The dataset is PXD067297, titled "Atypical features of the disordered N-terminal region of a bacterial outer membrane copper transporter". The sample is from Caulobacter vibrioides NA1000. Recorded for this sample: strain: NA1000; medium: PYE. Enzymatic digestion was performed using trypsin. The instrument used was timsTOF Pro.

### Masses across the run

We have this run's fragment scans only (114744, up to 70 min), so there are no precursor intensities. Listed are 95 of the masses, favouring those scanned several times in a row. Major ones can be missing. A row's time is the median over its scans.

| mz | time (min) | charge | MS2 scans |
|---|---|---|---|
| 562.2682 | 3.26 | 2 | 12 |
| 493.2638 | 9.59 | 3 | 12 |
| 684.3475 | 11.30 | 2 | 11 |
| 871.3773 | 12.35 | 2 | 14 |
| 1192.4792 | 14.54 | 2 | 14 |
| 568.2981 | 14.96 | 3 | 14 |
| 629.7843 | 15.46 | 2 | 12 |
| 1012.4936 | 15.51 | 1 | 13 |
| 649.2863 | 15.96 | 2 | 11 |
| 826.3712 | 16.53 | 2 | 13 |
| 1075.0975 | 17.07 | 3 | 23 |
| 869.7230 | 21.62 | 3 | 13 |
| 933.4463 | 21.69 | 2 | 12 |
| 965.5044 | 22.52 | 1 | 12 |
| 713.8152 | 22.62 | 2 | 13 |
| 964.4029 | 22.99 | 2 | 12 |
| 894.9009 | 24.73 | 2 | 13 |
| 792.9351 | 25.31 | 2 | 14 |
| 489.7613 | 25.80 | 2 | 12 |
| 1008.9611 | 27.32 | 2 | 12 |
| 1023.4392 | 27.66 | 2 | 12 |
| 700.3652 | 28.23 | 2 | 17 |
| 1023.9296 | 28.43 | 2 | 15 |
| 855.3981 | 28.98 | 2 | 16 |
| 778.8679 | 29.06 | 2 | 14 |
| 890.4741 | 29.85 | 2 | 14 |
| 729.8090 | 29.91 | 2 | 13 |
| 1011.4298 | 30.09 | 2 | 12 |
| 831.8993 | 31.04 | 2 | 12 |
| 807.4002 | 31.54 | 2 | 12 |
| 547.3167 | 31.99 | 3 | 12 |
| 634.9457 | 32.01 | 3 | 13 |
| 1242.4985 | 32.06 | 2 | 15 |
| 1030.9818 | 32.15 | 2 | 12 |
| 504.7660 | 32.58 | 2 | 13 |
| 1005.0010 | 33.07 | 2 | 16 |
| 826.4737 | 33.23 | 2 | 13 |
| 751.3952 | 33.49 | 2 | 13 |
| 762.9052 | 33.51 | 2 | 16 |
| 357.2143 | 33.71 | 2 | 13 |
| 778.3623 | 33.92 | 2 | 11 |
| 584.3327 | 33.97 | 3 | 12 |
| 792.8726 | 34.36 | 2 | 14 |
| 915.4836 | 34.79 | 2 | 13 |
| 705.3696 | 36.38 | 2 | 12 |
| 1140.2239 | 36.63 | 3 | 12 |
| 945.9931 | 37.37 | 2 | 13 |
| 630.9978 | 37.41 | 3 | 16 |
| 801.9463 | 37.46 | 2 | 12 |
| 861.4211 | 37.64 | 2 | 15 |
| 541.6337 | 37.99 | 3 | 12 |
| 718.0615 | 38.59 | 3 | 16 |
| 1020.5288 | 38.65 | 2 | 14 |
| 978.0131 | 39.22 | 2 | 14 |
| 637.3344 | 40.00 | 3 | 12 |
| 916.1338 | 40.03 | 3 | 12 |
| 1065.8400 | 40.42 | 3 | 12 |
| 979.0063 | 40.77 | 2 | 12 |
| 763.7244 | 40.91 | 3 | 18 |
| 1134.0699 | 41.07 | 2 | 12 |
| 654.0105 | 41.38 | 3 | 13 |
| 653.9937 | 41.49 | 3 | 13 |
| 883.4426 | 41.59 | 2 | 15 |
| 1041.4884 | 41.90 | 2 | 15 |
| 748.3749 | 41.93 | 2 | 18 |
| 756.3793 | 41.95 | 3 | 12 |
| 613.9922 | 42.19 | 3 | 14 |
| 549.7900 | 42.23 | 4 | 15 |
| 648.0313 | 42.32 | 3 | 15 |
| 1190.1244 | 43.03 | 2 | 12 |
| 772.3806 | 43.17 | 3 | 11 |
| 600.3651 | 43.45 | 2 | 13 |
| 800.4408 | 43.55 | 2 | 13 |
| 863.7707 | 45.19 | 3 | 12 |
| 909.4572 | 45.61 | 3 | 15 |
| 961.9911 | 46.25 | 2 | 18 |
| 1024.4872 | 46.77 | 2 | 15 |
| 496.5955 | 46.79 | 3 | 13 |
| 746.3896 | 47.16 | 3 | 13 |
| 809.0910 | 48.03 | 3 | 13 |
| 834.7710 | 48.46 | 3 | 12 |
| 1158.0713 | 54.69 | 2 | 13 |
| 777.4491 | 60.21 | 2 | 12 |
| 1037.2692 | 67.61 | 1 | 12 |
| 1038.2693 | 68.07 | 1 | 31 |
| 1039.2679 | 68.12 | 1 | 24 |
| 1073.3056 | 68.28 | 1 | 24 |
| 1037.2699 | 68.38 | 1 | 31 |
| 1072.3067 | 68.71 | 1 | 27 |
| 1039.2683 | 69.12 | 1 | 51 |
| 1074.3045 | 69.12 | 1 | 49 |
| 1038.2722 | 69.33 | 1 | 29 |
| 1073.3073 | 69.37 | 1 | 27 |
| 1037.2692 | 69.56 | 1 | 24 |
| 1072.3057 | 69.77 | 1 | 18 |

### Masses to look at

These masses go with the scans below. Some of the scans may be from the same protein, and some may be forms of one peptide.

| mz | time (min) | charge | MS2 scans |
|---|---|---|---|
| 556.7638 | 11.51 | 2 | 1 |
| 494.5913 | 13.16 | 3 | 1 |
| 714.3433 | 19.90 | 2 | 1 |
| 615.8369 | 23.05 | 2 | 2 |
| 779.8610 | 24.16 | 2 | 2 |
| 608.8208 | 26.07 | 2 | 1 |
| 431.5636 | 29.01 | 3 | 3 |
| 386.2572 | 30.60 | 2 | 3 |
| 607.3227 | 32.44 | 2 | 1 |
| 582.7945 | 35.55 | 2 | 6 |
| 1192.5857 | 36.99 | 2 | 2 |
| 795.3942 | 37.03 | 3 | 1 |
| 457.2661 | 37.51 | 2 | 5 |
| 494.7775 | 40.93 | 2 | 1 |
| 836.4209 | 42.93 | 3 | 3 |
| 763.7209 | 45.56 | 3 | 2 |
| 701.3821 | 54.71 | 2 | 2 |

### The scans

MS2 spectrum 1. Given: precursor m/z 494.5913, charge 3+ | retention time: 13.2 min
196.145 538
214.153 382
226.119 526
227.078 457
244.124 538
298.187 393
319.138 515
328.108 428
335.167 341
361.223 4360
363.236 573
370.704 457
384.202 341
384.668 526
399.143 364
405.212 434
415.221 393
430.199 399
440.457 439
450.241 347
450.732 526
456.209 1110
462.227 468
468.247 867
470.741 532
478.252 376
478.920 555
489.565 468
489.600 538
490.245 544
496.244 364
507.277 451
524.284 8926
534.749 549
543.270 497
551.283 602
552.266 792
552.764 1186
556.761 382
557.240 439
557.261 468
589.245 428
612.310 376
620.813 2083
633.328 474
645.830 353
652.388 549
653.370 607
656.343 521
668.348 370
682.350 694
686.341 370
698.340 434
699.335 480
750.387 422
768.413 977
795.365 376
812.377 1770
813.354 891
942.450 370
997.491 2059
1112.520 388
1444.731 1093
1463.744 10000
Candidate peptides:
1. QLKDTEDKYSVR (prob. 0.99)
Peak identities:
* 214.15 = a2
* 361.22 = y3
* 384.20 = y6²⁺
* 468.25 = b4-NH3
* 470.74 = b8-H2O²⁺
* 490.25 = y8-H2O²⁺
* 524.28 = y4
* 552.27 = b9-H2O²⁺
* 552.76 = b9-NH3²⁺
* 556.76 = y9²⁺
* 557.26 = y9²⁺ iso1
* 612.31 = y10-NH3²⁺
* 620.81 = y10²⁺
* 652.39 = y5
* 668.35 = y11-H2O²⁺
* 698.34 = b6-NH3
* 750.39 = y6-NH3
* 812.38 = b7-H2O
* 813.35 = b7-NH3
* 997.49 = y8
* 1112.52 = y9

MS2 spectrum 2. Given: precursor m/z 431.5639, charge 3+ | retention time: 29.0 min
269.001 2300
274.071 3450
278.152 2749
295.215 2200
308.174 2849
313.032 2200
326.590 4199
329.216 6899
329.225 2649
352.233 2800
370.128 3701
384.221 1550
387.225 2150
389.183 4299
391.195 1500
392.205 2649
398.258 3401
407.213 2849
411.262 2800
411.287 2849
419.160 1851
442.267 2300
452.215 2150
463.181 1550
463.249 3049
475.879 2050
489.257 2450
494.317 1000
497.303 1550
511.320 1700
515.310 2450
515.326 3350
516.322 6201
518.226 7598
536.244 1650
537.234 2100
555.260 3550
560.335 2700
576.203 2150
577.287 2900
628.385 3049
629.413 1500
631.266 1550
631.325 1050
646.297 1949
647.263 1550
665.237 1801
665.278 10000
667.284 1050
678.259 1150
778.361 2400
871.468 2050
Candidate peptides:
1. KSLVSLEEEMK (prob. 0.50)
2. KSLVSIEEEMK (prob. 0.50)
Peak identities for the leading candidate:
* 278.15 = y2
* 329.22 = b3
* 387.23 = int(SLVS)
* 389.18 = y3-H2O
* 411.26 = b4-NH3
* 497.30 = b5-H2O
* 518.23 = y4-H2O
* 647.26 = y5-H2O
* 665.28 = y5
* 778.36 = y6

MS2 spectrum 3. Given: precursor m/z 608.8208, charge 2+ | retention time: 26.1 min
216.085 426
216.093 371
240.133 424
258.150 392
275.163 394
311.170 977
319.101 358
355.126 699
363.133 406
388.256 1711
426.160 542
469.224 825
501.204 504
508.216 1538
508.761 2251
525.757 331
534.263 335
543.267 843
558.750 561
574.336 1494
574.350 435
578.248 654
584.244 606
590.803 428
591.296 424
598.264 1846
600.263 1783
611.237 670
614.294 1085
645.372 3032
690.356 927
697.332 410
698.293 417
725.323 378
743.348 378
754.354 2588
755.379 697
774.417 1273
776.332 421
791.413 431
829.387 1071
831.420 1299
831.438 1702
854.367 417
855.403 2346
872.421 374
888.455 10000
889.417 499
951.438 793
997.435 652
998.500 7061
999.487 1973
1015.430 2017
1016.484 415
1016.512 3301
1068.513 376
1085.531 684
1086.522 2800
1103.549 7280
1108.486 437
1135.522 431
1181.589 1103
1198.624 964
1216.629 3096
Candidate peptides:
1. ISQGGEAWLQK (prob. 0.99)
Peak identities:
* 258.15 = y2-NH3
* 311.17 = b3-H2O
* 388.26 = y3
* 508.76 = y9²⁺
* 543.27 = y10-H2O²⁺
* 574.34 = y4
* 645.37 = y5
* 774.42 = y6
* 829.39 = b8
* 831.44 = y7
* 888.46 = y8
* 998.50 = y9-H2O
* 999.49 = y9-NH3
* 1016.51 = y9
* 1085.53 = y10-H2O
* 1086.52 = y10-NH3
* 1103.55 = y10
* 1216.63 = p
Looks chimeric with: TTC[Carbamidomethyl]TGVEM[Oxidation]FR (2+, m/z 609.27): b3 363.13, y3 469.22, y4 598.26, y5 697.33, y6 754.35, y7 855.40, y8 1015.43

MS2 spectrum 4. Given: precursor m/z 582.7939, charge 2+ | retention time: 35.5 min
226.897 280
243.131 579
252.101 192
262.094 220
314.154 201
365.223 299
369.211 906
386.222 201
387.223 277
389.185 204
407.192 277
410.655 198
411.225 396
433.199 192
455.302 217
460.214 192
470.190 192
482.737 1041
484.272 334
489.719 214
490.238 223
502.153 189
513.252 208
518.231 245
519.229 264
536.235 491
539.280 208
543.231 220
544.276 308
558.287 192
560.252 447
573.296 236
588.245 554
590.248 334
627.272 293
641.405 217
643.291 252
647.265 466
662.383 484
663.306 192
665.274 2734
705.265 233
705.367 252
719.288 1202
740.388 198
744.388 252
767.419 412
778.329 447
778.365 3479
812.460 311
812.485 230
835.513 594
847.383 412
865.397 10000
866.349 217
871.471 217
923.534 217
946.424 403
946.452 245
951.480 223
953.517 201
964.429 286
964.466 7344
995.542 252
Candidate peptides:
1. SLVSLEEEMK (prob. 0.50)
2. SLVSIEEEMK (prob. 0.50)
Peak identities for the leading candidate:
* 243.13 = int(LE)
* 369.21 = b4-H2O
* 387.22 = b4
* 389.19 = y3-H2O
* 407.19 = y3
* 433.20 = y7²⁺
* 482.74 = y8²⁺
* 518.23 = y4-H2O
* 536.24 = y4
* 539.28 = y9²⁺
* 647.27 = y5-H2O
* 665.27 = y5
* 740.39 = b7-H2O
* 778.37 = y6
* 847.38 = y7-H2O
* 865.40 = y7
* 946.45 = y8-H2O
* 964.47 = y8

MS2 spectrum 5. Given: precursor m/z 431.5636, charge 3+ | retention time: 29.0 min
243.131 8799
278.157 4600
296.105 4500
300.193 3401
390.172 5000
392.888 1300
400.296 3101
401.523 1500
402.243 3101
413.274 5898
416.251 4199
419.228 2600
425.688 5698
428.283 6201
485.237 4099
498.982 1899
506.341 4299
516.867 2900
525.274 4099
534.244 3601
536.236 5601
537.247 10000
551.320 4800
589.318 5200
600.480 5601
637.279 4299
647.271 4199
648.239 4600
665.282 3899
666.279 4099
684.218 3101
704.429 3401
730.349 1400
Candidate peptides:
1. KSLVSLEEEMK (prob. 0.45)
2. KSLVSIEEEMK (prob. 0.45)
Peak identities for the leading candidate:
* 278.16 = y2
* 300.19 = int(SLV)
* 390.17 = y3-NH3
* 413.27 = int(LVSL)
* 428.28 = b4
* 536.24 = y4
* 647.27 = y5-H2O
* 665.28 = y5

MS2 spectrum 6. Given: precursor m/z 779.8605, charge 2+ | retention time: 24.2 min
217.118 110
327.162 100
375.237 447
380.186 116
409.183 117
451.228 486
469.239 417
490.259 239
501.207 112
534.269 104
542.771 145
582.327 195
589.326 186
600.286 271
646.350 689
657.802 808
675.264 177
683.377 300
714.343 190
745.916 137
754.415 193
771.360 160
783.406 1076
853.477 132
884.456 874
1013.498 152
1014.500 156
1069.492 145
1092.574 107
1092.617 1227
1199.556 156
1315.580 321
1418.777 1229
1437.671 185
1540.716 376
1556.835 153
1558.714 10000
Candidate peptides:
1. MIDDAETHGVDLSR (prob. 0.99)
Peak identities:
* 375.24 = y3
* 409.18 = int(HGVD)
* 490.26 = y4
* 534.27 = y10-NH3²⁺
* 542.77 = y10²⁺
* 589.33 = y5
* 600.29 = y11²⁺
* 646.35 = y6
* 657.80 = y12²⁺
* 675.26 = b6
* 714.34 = y13²⁺
* 771.36 = p-NH3²⁺
* 783.41 = y7
* 884.46 = y8
* 1013.50 = y9
* 1014.50 = y9 iso1
* 1199.56 = y11
* 1558.71 = p

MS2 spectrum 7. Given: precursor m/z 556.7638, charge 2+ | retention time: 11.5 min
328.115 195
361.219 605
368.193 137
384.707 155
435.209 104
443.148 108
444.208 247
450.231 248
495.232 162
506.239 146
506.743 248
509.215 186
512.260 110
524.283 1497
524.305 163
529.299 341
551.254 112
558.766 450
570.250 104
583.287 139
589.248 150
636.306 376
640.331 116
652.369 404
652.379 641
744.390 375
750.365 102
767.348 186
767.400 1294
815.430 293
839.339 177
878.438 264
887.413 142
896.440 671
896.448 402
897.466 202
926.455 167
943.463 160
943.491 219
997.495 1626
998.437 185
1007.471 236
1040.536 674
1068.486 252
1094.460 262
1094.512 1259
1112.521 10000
Relative to scan 1, this peptide measures about 369.24 Da lighter. Shared peaks include that scan's y3, y4, y5 and y8.
Candidate peptides:
1. DTEDKYSVR (prob. 0.99)
Peak identities:
* 328.12 = b3-H2O
* 361.22 = y3
* 524.28 = y4
* 589.25 = b5
* 652.38 = y5
* 767.40 = y6
* 839.34 = b7
* 878.44 = y7-H2O
* 896.45 = y7
* 997.50 = y8
* 1112.52 = p

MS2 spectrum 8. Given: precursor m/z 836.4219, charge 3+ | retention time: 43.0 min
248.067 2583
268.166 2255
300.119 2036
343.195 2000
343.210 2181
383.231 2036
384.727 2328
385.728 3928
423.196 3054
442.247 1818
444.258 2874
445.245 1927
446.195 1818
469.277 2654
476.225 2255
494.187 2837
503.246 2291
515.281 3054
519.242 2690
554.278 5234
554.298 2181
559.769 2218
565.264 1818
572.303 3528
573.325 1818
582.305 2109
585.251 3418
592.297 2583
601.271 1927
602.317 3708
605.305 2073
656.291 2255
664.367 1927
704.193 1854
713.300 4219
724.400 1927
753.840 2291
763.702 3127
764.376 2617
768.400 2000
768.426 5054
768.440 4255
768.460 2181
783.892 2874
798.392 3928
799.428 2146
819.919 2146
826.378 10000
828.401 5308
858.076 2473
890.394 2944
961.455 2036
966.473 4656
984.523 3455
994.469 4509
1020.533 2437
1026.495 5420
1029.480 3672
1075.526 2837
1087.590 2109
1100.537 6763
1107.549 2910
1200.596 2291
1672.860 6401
Candidate peptides:
1. VTPPASMNDLPALTDDTPVQTAPR (prob. 0.90)
Peak identities:
* 343.21 = y3
* 384.73 = y7²⁺
* 444.26 = y4
* 554.30 = y5-H2O
* 592.30 = y11-NH3²⁺
* 768.44 = y7
* 798.39 = b8
* 984.52 = y9
* 1026.50 = b10
* 1200.60 = y11

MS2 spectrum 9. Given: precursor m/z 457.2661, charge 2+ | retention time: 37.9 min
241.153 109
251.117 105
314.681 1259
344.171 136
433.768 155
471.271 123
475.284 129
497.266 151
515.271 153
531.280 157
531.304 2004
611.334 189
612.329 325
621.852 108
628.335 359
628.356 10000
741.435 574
Candidate peptides:
1. TAIPGLWR (prob. 0.90)
Peak identities:
* 314.68 = y5²⁺
* 344.17 = y2-NH3
* 531.30 = y4
* 611.33 = y5-NH3
* 628.36 = y5
* 741.44 = y6

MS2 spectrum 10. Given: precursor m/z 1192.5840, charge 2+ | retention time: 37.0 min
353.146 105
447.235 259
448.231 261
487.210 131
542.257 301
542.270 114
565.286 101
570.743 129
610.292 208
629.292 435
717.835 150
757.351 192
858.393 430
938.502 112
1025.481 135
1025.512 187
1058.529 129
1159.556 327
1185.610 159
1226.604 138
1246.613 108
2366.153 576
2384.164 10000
Candidate peptides:
1. NGVEAASQTSTLSLSQSLYTNGR (prob. 0.90)
Peak identities:
* 447.24 = y4
* 542.26 = b6
* 610.29 = y5
* 629.29 = b7
* 757.35 = b8
* 858.39 = b9
* 1025.51 = y9
* 1159.56 = b12
* 1246.61 = b13

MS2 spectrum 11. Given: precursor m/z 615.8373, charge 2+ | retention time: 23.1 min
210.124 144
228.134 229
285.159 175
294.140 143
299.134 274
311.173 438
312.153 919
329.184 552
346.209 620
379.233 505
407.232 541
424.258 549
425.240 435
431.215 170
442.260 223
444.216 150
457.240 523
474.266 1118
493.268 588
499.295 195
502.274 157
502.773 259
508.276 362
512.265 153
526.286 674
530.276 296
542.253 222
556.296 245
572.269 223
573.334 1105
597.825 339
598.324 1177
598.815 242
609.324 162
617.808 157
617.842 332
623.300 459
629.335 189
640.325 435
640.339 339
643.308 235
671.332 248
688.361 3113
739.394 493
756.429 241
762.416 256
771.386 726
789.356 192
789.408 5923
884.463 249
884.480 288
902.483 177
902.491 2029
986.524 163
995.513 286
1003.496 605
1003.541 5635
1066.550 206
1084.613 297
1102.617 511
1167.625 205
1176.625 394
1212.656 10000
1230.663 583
Candidate peptides:
1. QVTLTDVQQAK (prob. 0.99)
Peak identities:
* 210.12 = b2-H2O
* 228.13 = b2
* 311.17 = b3-H2O
* 312.15 = b3-NH3
* 329.18 = b3
* 346.21 = y3
* 424.26 = b4-H2O
* 425.24 = b4-NH3
* 431.22 = int(TLTD)
* 457.24 = y4-NH3
* 474.27 = y4
* 493.27 = y9-H2O²⁺
* 502.27 = y9²⁺
* 526.29 = b5-NH3
* 573.33 = y5
* 640.33 = b6-H2O
* 671.33 = y6-NH3
* 688.36 = y6
* 739.39 = b7-H2O
* 789.41 = y7
* 884.48 = y8-H2O
* 902.49 = y8
* 995.51 = b9-H2O
* 1003.54 = y9
* 1066.55 = b10-H2O
* 1102.62 = y10
* 1230.66 = p

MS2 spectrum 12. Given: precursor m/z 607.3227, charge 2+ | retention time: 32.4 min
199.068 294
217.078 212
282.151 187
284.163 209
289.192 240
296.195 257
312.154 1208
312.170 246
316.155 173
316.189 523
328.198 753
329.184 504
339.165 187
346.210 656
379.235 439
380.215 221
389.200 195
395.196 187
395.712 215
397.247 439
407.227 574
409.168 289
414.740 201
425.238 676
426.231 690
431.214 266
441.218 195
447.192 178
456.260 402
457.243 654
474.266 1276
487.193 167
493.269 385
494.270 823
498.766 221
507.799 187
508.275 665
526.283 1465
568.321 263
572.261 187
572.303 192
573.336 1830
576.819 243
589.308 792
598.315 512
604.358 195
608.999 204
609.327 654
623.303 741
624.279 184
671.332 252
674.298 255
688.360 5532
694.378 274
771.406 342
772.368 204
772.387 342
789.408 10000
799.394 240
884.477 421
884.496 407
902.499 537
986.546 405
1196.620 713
Compared with scan 11, this peptide measures about 17.03 Da lighter. The peaks in common include that scan's y3, y4, y5, y6, y7 and y8. Moved by the same mass: that scan's b3 to 312.15.
Candidate peptides:
1. [Gln->pyro-Glu]-QVTLTDVQQAK (prob. 0.99)
Peak identities:
* 284.16 = a3
* 312.15 = b3
* 316.19 = int(TLT)
* 328.20 = y3-H2O
* 329.18 = y3-NH3
* 346.21 = y3
* 407.23 = b4-H2O
* 425.24 = b4
* 431.21 = int(TLTD)
* 457.24 = y4-NH3
* 474.27 = y4
* 493.27 = y9-H2O²⁺
* 508.28 = b5-H2O
* 526.28 = b5
* 573.34 = y5
* 598.32 = p-H2O²⁺
* 623.30 = b6-H2O
* 671.33 = y6-NH3
* 688.36 = y6
* 772.39 = y7-NH3
* 789.41 = y7
* 884.48 = y8-H2O
* 902.50 = y8

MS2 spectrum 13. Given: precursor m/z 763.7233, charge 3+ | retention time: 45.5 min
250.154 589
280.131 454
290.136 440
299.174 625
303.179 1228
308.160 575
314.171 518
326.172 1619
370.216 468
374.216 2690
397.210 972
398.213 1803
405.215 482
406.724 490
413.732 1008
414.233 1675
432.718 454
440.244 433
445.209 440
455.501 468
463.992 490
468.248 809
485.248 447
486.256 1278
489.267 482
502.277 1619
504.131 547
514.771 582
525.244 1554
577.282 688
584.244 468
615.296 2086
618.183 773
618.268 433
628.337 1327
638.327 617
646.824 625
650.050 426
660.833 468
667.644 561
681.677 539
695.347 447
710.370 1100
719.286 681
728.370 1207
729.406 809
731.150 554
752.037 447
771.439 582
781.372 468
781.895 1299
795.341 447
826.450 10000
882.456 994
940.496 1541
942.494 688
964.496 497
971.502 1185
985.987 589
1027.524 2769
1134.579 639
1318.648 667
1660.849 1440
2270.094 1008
Candidate peptides:
1. ETLAEAITAAYQSNPNIQAQR (prob. 0.98)
Peak identities:
* 303.18 = y2
* 314.17 = int(LAE)
* 326.17 = b3-H2O
* 374.22 = y3
* 397.21 = b4-H2O
* 405.22 = y7-NH3²⁺
* 413.73 = y7²⁺
* 485.25 = y4-NH3
* 502.28 = y4
* 615.30 = b6
* 695.35 = y12²⁺
* 710.37 = b7-H2O
* 728.37 = b7
* 729.41 = y6
* 826.45 = y7
* 882.46 = b9-H2O
* 940.50 = y8
* 964.50 = y18-H2O²⁺
* 971.50 = b10
* 1027.52 = y9
* 1134.58 = b11
* 1318.65 = y11

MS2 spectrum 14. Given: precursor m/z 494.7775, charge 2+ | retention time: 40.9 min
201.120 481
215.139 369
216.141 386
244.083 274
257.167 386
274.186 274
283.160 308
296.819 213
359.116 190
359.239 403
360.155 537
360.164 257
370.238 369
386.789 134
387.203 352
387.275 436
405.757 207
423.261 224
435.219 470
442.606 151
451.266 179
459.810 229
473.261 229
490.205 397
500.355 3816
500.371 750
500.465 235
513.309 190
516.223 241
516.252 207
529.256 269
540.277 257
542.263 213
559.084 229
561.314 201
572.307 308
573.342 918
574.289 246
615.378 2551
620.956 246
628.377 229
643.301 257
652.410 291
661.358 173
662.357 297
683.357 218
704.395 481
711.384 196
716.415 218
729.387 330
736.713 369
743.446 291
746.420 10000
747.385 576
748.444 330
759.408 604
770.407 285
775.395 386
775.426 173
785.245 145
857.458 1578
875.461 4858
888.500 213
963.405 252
Candidate peptides:
1. IEMDLLVR (prob. 0.99)
Peak identities:
* 215.14 = a2
* 274.19 = y2
* 360.16 = int(MDL)
* 387.28 = y3
* 500.36 = y4
* 615.38 = y5
* 729.39 = y6-NH3
* 746.42 = y6
* 857.46 = y7-H2O
* 875.46 = y7

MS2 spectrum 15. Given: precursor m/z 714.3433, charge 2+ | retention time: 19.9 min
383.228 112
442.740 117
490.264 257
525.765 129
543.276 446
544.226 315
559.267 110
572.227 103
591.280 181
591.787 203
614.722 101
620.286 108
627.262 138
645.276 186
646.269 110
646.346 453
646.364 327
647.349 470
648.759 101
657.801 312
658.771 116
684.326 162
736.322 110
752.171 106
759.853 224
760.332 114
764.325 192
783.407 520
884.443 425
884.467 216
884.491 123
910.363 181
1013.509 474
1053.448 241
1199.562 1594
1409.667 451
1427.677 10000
Compared with scan 6, this peptide measures about 131.03 Da lighter. Shared peaks include scan 6's y4, y6, y7, y8, y9, y11 and y12²⁺. Shifted by that mass: that scan's b6 to 544.23 (b5 here).
Candidate peptides:
1. IDDAETHGVDLSR (prob. 0.99)
Peak identities:
* 442.74 = y8²⁺
* 490.26 = y4
* 544.23 = b5
* 591.28 = y11-H2O²⁺
* 591.79 = y11-H2O²⁺ iso1
* 627.26 = b6-H2O
* 645.28 = b6
* 646.35 = y6
* 657.80 = y12²⁺
* 764.33 = b7-H2O
* 783.41 = y7
* 884.47 = y8
* 1013.51 = y9
* 1053.45 = b10
* 1199.56 = y11
* 1427.68 = p

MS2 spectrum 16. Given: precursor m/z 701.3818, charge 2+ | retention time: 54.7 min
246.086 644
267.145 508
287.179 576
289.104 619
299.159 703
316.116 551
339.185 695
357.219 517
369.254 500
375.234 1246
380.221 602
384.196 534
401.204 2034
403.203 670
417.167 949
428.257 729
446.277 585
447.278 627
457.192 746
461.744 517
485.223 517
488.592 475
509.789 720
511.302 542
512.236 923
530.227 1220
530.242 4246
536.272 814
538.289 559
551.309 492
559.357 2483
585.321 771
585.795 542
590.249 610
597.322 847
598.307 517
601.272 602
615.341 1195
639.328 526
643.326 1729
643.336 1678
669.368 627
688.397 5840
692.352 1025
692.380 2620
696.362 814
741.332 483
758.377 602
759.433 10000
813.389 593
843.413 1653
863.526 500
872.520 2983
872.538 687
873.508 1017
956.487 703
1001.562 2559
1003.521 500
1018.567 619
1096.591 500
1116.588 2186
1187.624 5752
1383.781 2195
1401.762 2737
Candidate peptides:
1. TLADEIAELALSR (prob. 0.99)
Peak identities:
* 316.12 = int(ADE)
* 357.22 = y3-H2O
* 375.23 = y3
* 380.22 = y7²⁺
* 401.20 = b4
* 428.26 = y4-H2O
* 446.28 = y4
* 512.24 = b5-H2O
* 530.24 = b5
* 559.36 = y5
* 585.80 = y11-NH3²⁺
* 643.33 = b6
* 688.40 = y6
* 692.38 = p-H2O²⁺
* 696.36 = b7-H2O
* 759.43 = y7
* 843.41 = b8
* 872.52 = y8
* 956.49 = b9
* 1001.56 = y9
* 1116.59 = y10
* 1187.62 = y11
* 1401.76 = p

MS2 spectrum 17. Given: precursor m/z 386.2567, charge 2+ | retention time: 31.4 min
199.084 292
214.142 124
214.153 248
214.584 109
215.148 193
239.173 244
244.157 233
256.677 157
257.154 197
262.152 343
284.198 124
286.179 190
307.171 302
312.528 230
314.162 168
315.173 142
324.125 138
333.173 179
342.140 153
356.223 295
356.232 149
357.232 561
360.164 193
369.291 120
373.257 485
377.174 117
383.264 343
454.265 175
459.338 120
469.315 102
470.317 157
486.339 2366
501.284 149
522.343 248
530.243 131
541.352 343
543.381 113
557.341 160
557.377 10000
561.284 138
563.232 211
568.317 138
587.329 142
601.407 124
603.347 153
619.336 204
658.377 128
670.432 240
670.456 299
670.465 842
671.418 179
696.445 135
Candidate peptides:
1. TLALVVR (prob. 0.98)
Peak identities:
* 284.20 = int(ALV)
* 286.18 = b3
* 356.23 = y3-NH3
* 373.26 = y3
* 383.26 = int(ALVV)
* 469.32 = y4-NH3
* 486.34 = y4
* 557.38 = y5
* 670.47 = y6

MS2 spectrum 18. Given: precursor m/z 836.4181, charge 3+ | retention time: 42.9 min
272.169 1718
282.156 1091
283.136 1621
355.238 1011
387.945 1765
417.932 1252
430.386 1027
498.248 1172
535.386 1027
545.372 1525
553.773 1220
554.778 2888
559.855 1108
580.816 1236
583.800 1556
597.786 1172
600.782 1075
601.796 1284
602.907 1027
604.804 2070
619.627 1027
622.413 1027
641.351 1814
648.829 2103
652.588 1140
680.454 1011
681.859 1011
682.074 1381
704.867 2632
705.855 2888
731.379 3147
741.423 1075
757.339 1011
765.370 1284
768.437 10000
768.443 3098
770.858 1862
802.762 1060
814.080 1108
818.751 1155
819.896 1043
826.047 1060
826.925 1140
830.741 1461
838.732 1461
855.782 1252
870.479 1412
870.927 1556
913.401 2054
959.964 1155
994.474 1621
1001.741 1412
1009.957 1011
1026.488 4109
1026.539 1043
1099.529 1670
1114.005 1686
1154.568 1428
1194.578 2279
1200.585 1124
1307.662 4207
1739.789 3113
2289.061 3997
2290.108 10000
The same precursor as scan 8 and at about the same time. Shared peaks include that scan's b10, y7 and y11.
Candidate peptides:
1. VTPPASMNDLPALTDDTPVQTAPR (prob. 0.90)
Peak identities:
* 272.17 = y2
* 648.83 = y12-NH3²⁺
* 768.44 = y7
* 830.74 = p-NH3³⁺
* 913.40 = b9
* 1026.49 = b10
* 1099.53 = y10
* 1194.58 = b12
* 1200.59 = y11
* 1307.66 = b13
* 1739.79 = b17
* 2290.11 = y22-NH3

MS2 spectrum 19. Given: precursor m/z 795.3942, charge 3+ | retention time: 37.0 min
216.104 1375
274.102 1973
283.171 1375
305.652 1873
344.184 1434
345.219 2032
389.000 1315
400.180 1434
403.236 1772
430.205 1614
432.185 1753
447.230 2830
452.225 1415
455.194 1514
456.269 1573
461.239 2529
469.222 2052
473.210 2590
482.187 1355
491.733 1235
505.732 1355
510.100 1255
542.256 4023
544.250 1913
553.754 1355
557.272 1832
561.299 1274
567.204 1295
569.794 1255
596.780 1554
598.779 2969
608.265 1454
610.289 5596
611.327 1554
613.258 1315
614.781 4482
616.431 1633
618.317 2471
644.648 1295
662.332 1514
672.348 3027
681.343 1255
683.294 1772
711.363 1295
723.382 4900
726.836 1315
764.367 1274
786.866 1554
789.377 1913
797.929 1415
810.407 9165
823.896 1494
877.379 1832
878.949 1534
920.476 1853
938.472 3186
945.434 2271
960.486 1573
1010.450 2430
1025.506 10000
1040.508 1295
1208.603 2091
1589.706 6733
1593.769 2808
Same neutral mass as scan 10, at another charge and at about the same time. The peaks in common include scan 10's b6, y4, y5 and y9.
Candidate peptides:
1. NGVEAASQTSTLSLSQSLYTNGR (prob. 0.90)
Peak identities:
* 305.65 = y5²⁺
* 400.18 = b4
* 430.21 = y4-NH3
* 447.23 = y4
* 542.26 = b6
* 569.79 = y10²⁺
* 610.29 = y5
* 711.36 = y13-H2O²⁺
* 723.38 = y6
* 789.38 = p-H2O³⁺
* 810.41 = y7
* 920.48 = y8-H2O
* 938.47 = y8
* 945.43 = b10
* 1025.51 = y9
* 1208.60 = y11-NH3

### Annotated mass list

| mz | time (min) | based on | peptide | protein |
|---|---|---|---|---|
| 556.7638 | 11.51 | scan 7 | DTEDKYSVR | rsaFa |
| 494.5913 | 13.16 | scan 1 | QLKDTEDKYSVR | rsaFa |
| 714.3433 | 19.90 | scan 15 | IDDAETHGVDLSR | N-acyl-D-glucosamine 2-epimerase (A0A0H3CCZ1) |
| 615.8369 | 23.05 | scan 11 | QVTLTDVQQAK | rsaFa |
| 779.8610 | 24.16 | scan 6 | MIDDAETHGVDLSR | N-acyl-D-glucosamine 2-epimerase (A0A0H3CCZ1) |
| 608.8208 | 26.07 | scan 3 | ISQGGEAWLQK | rsaFa |
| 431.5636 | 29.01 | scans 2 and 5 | KSLVSLEEEMK (I or L uncertain) | rsaFa |
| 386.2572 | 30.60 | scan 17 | TLALVVR | N-acyl-D-glucosamine 2-epimerase (A0A0H3CCZ1) |
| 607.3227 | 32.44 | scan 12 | [Gln->pyro-Glu]-QVTLTDVQQAK | rsaFa |
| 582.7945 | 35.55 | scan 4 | SLVSLEEEMK (I or L uncertain) | rsaFa |
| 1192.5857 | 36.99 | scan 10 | NGVEAASQTSTLSLSQSLYTNGR | rsaFa |
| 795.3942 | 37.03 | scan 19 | NGVEAASQTSTLSLSQSLYTNGR | rsaFa |
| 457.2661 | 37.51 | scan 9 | TAIPGLWR | N-acyl-D-glucosamine 2-epimerase (A0A0H3CCZ1) |
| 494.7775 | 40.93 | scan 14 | IEMDLLVR | rsaFa |
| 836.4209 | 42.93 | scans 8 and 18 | VTPPASMNDLPALTDDTPVQTAPR | rsaFa |
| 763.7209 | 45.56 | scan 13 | ETLAEAITAAYQSNPNIQAQR | rsaFa |
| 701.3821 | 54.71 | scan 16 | TLADEIAELALSR | N-acyl-D-glucosamine 2-epimerase (A0A0H3CCZ1) |

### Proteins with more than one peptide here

- Scans 1, 2, 3, 4, 5, 7, 8, 10, 11, 12, 13, 14, 18 and 19: 10 peptides of Type I secretion outer membrane protein RsaFa (rsaFa, A0A0H3C731). These scans cover residues 33-53, 92-114, 136-143, 160-193, 362-372 and 503-526 of its 527 residues.
- Scans 6, 9, 15, 16 and 17: 5 peptides of N-acyl-D-glucosamine 2-epimerase (CCNA_03732, A0A0H3CCZ1). These scans cover residues 143-149, 199-211, 270-283 and 342-349 of its 386 residues.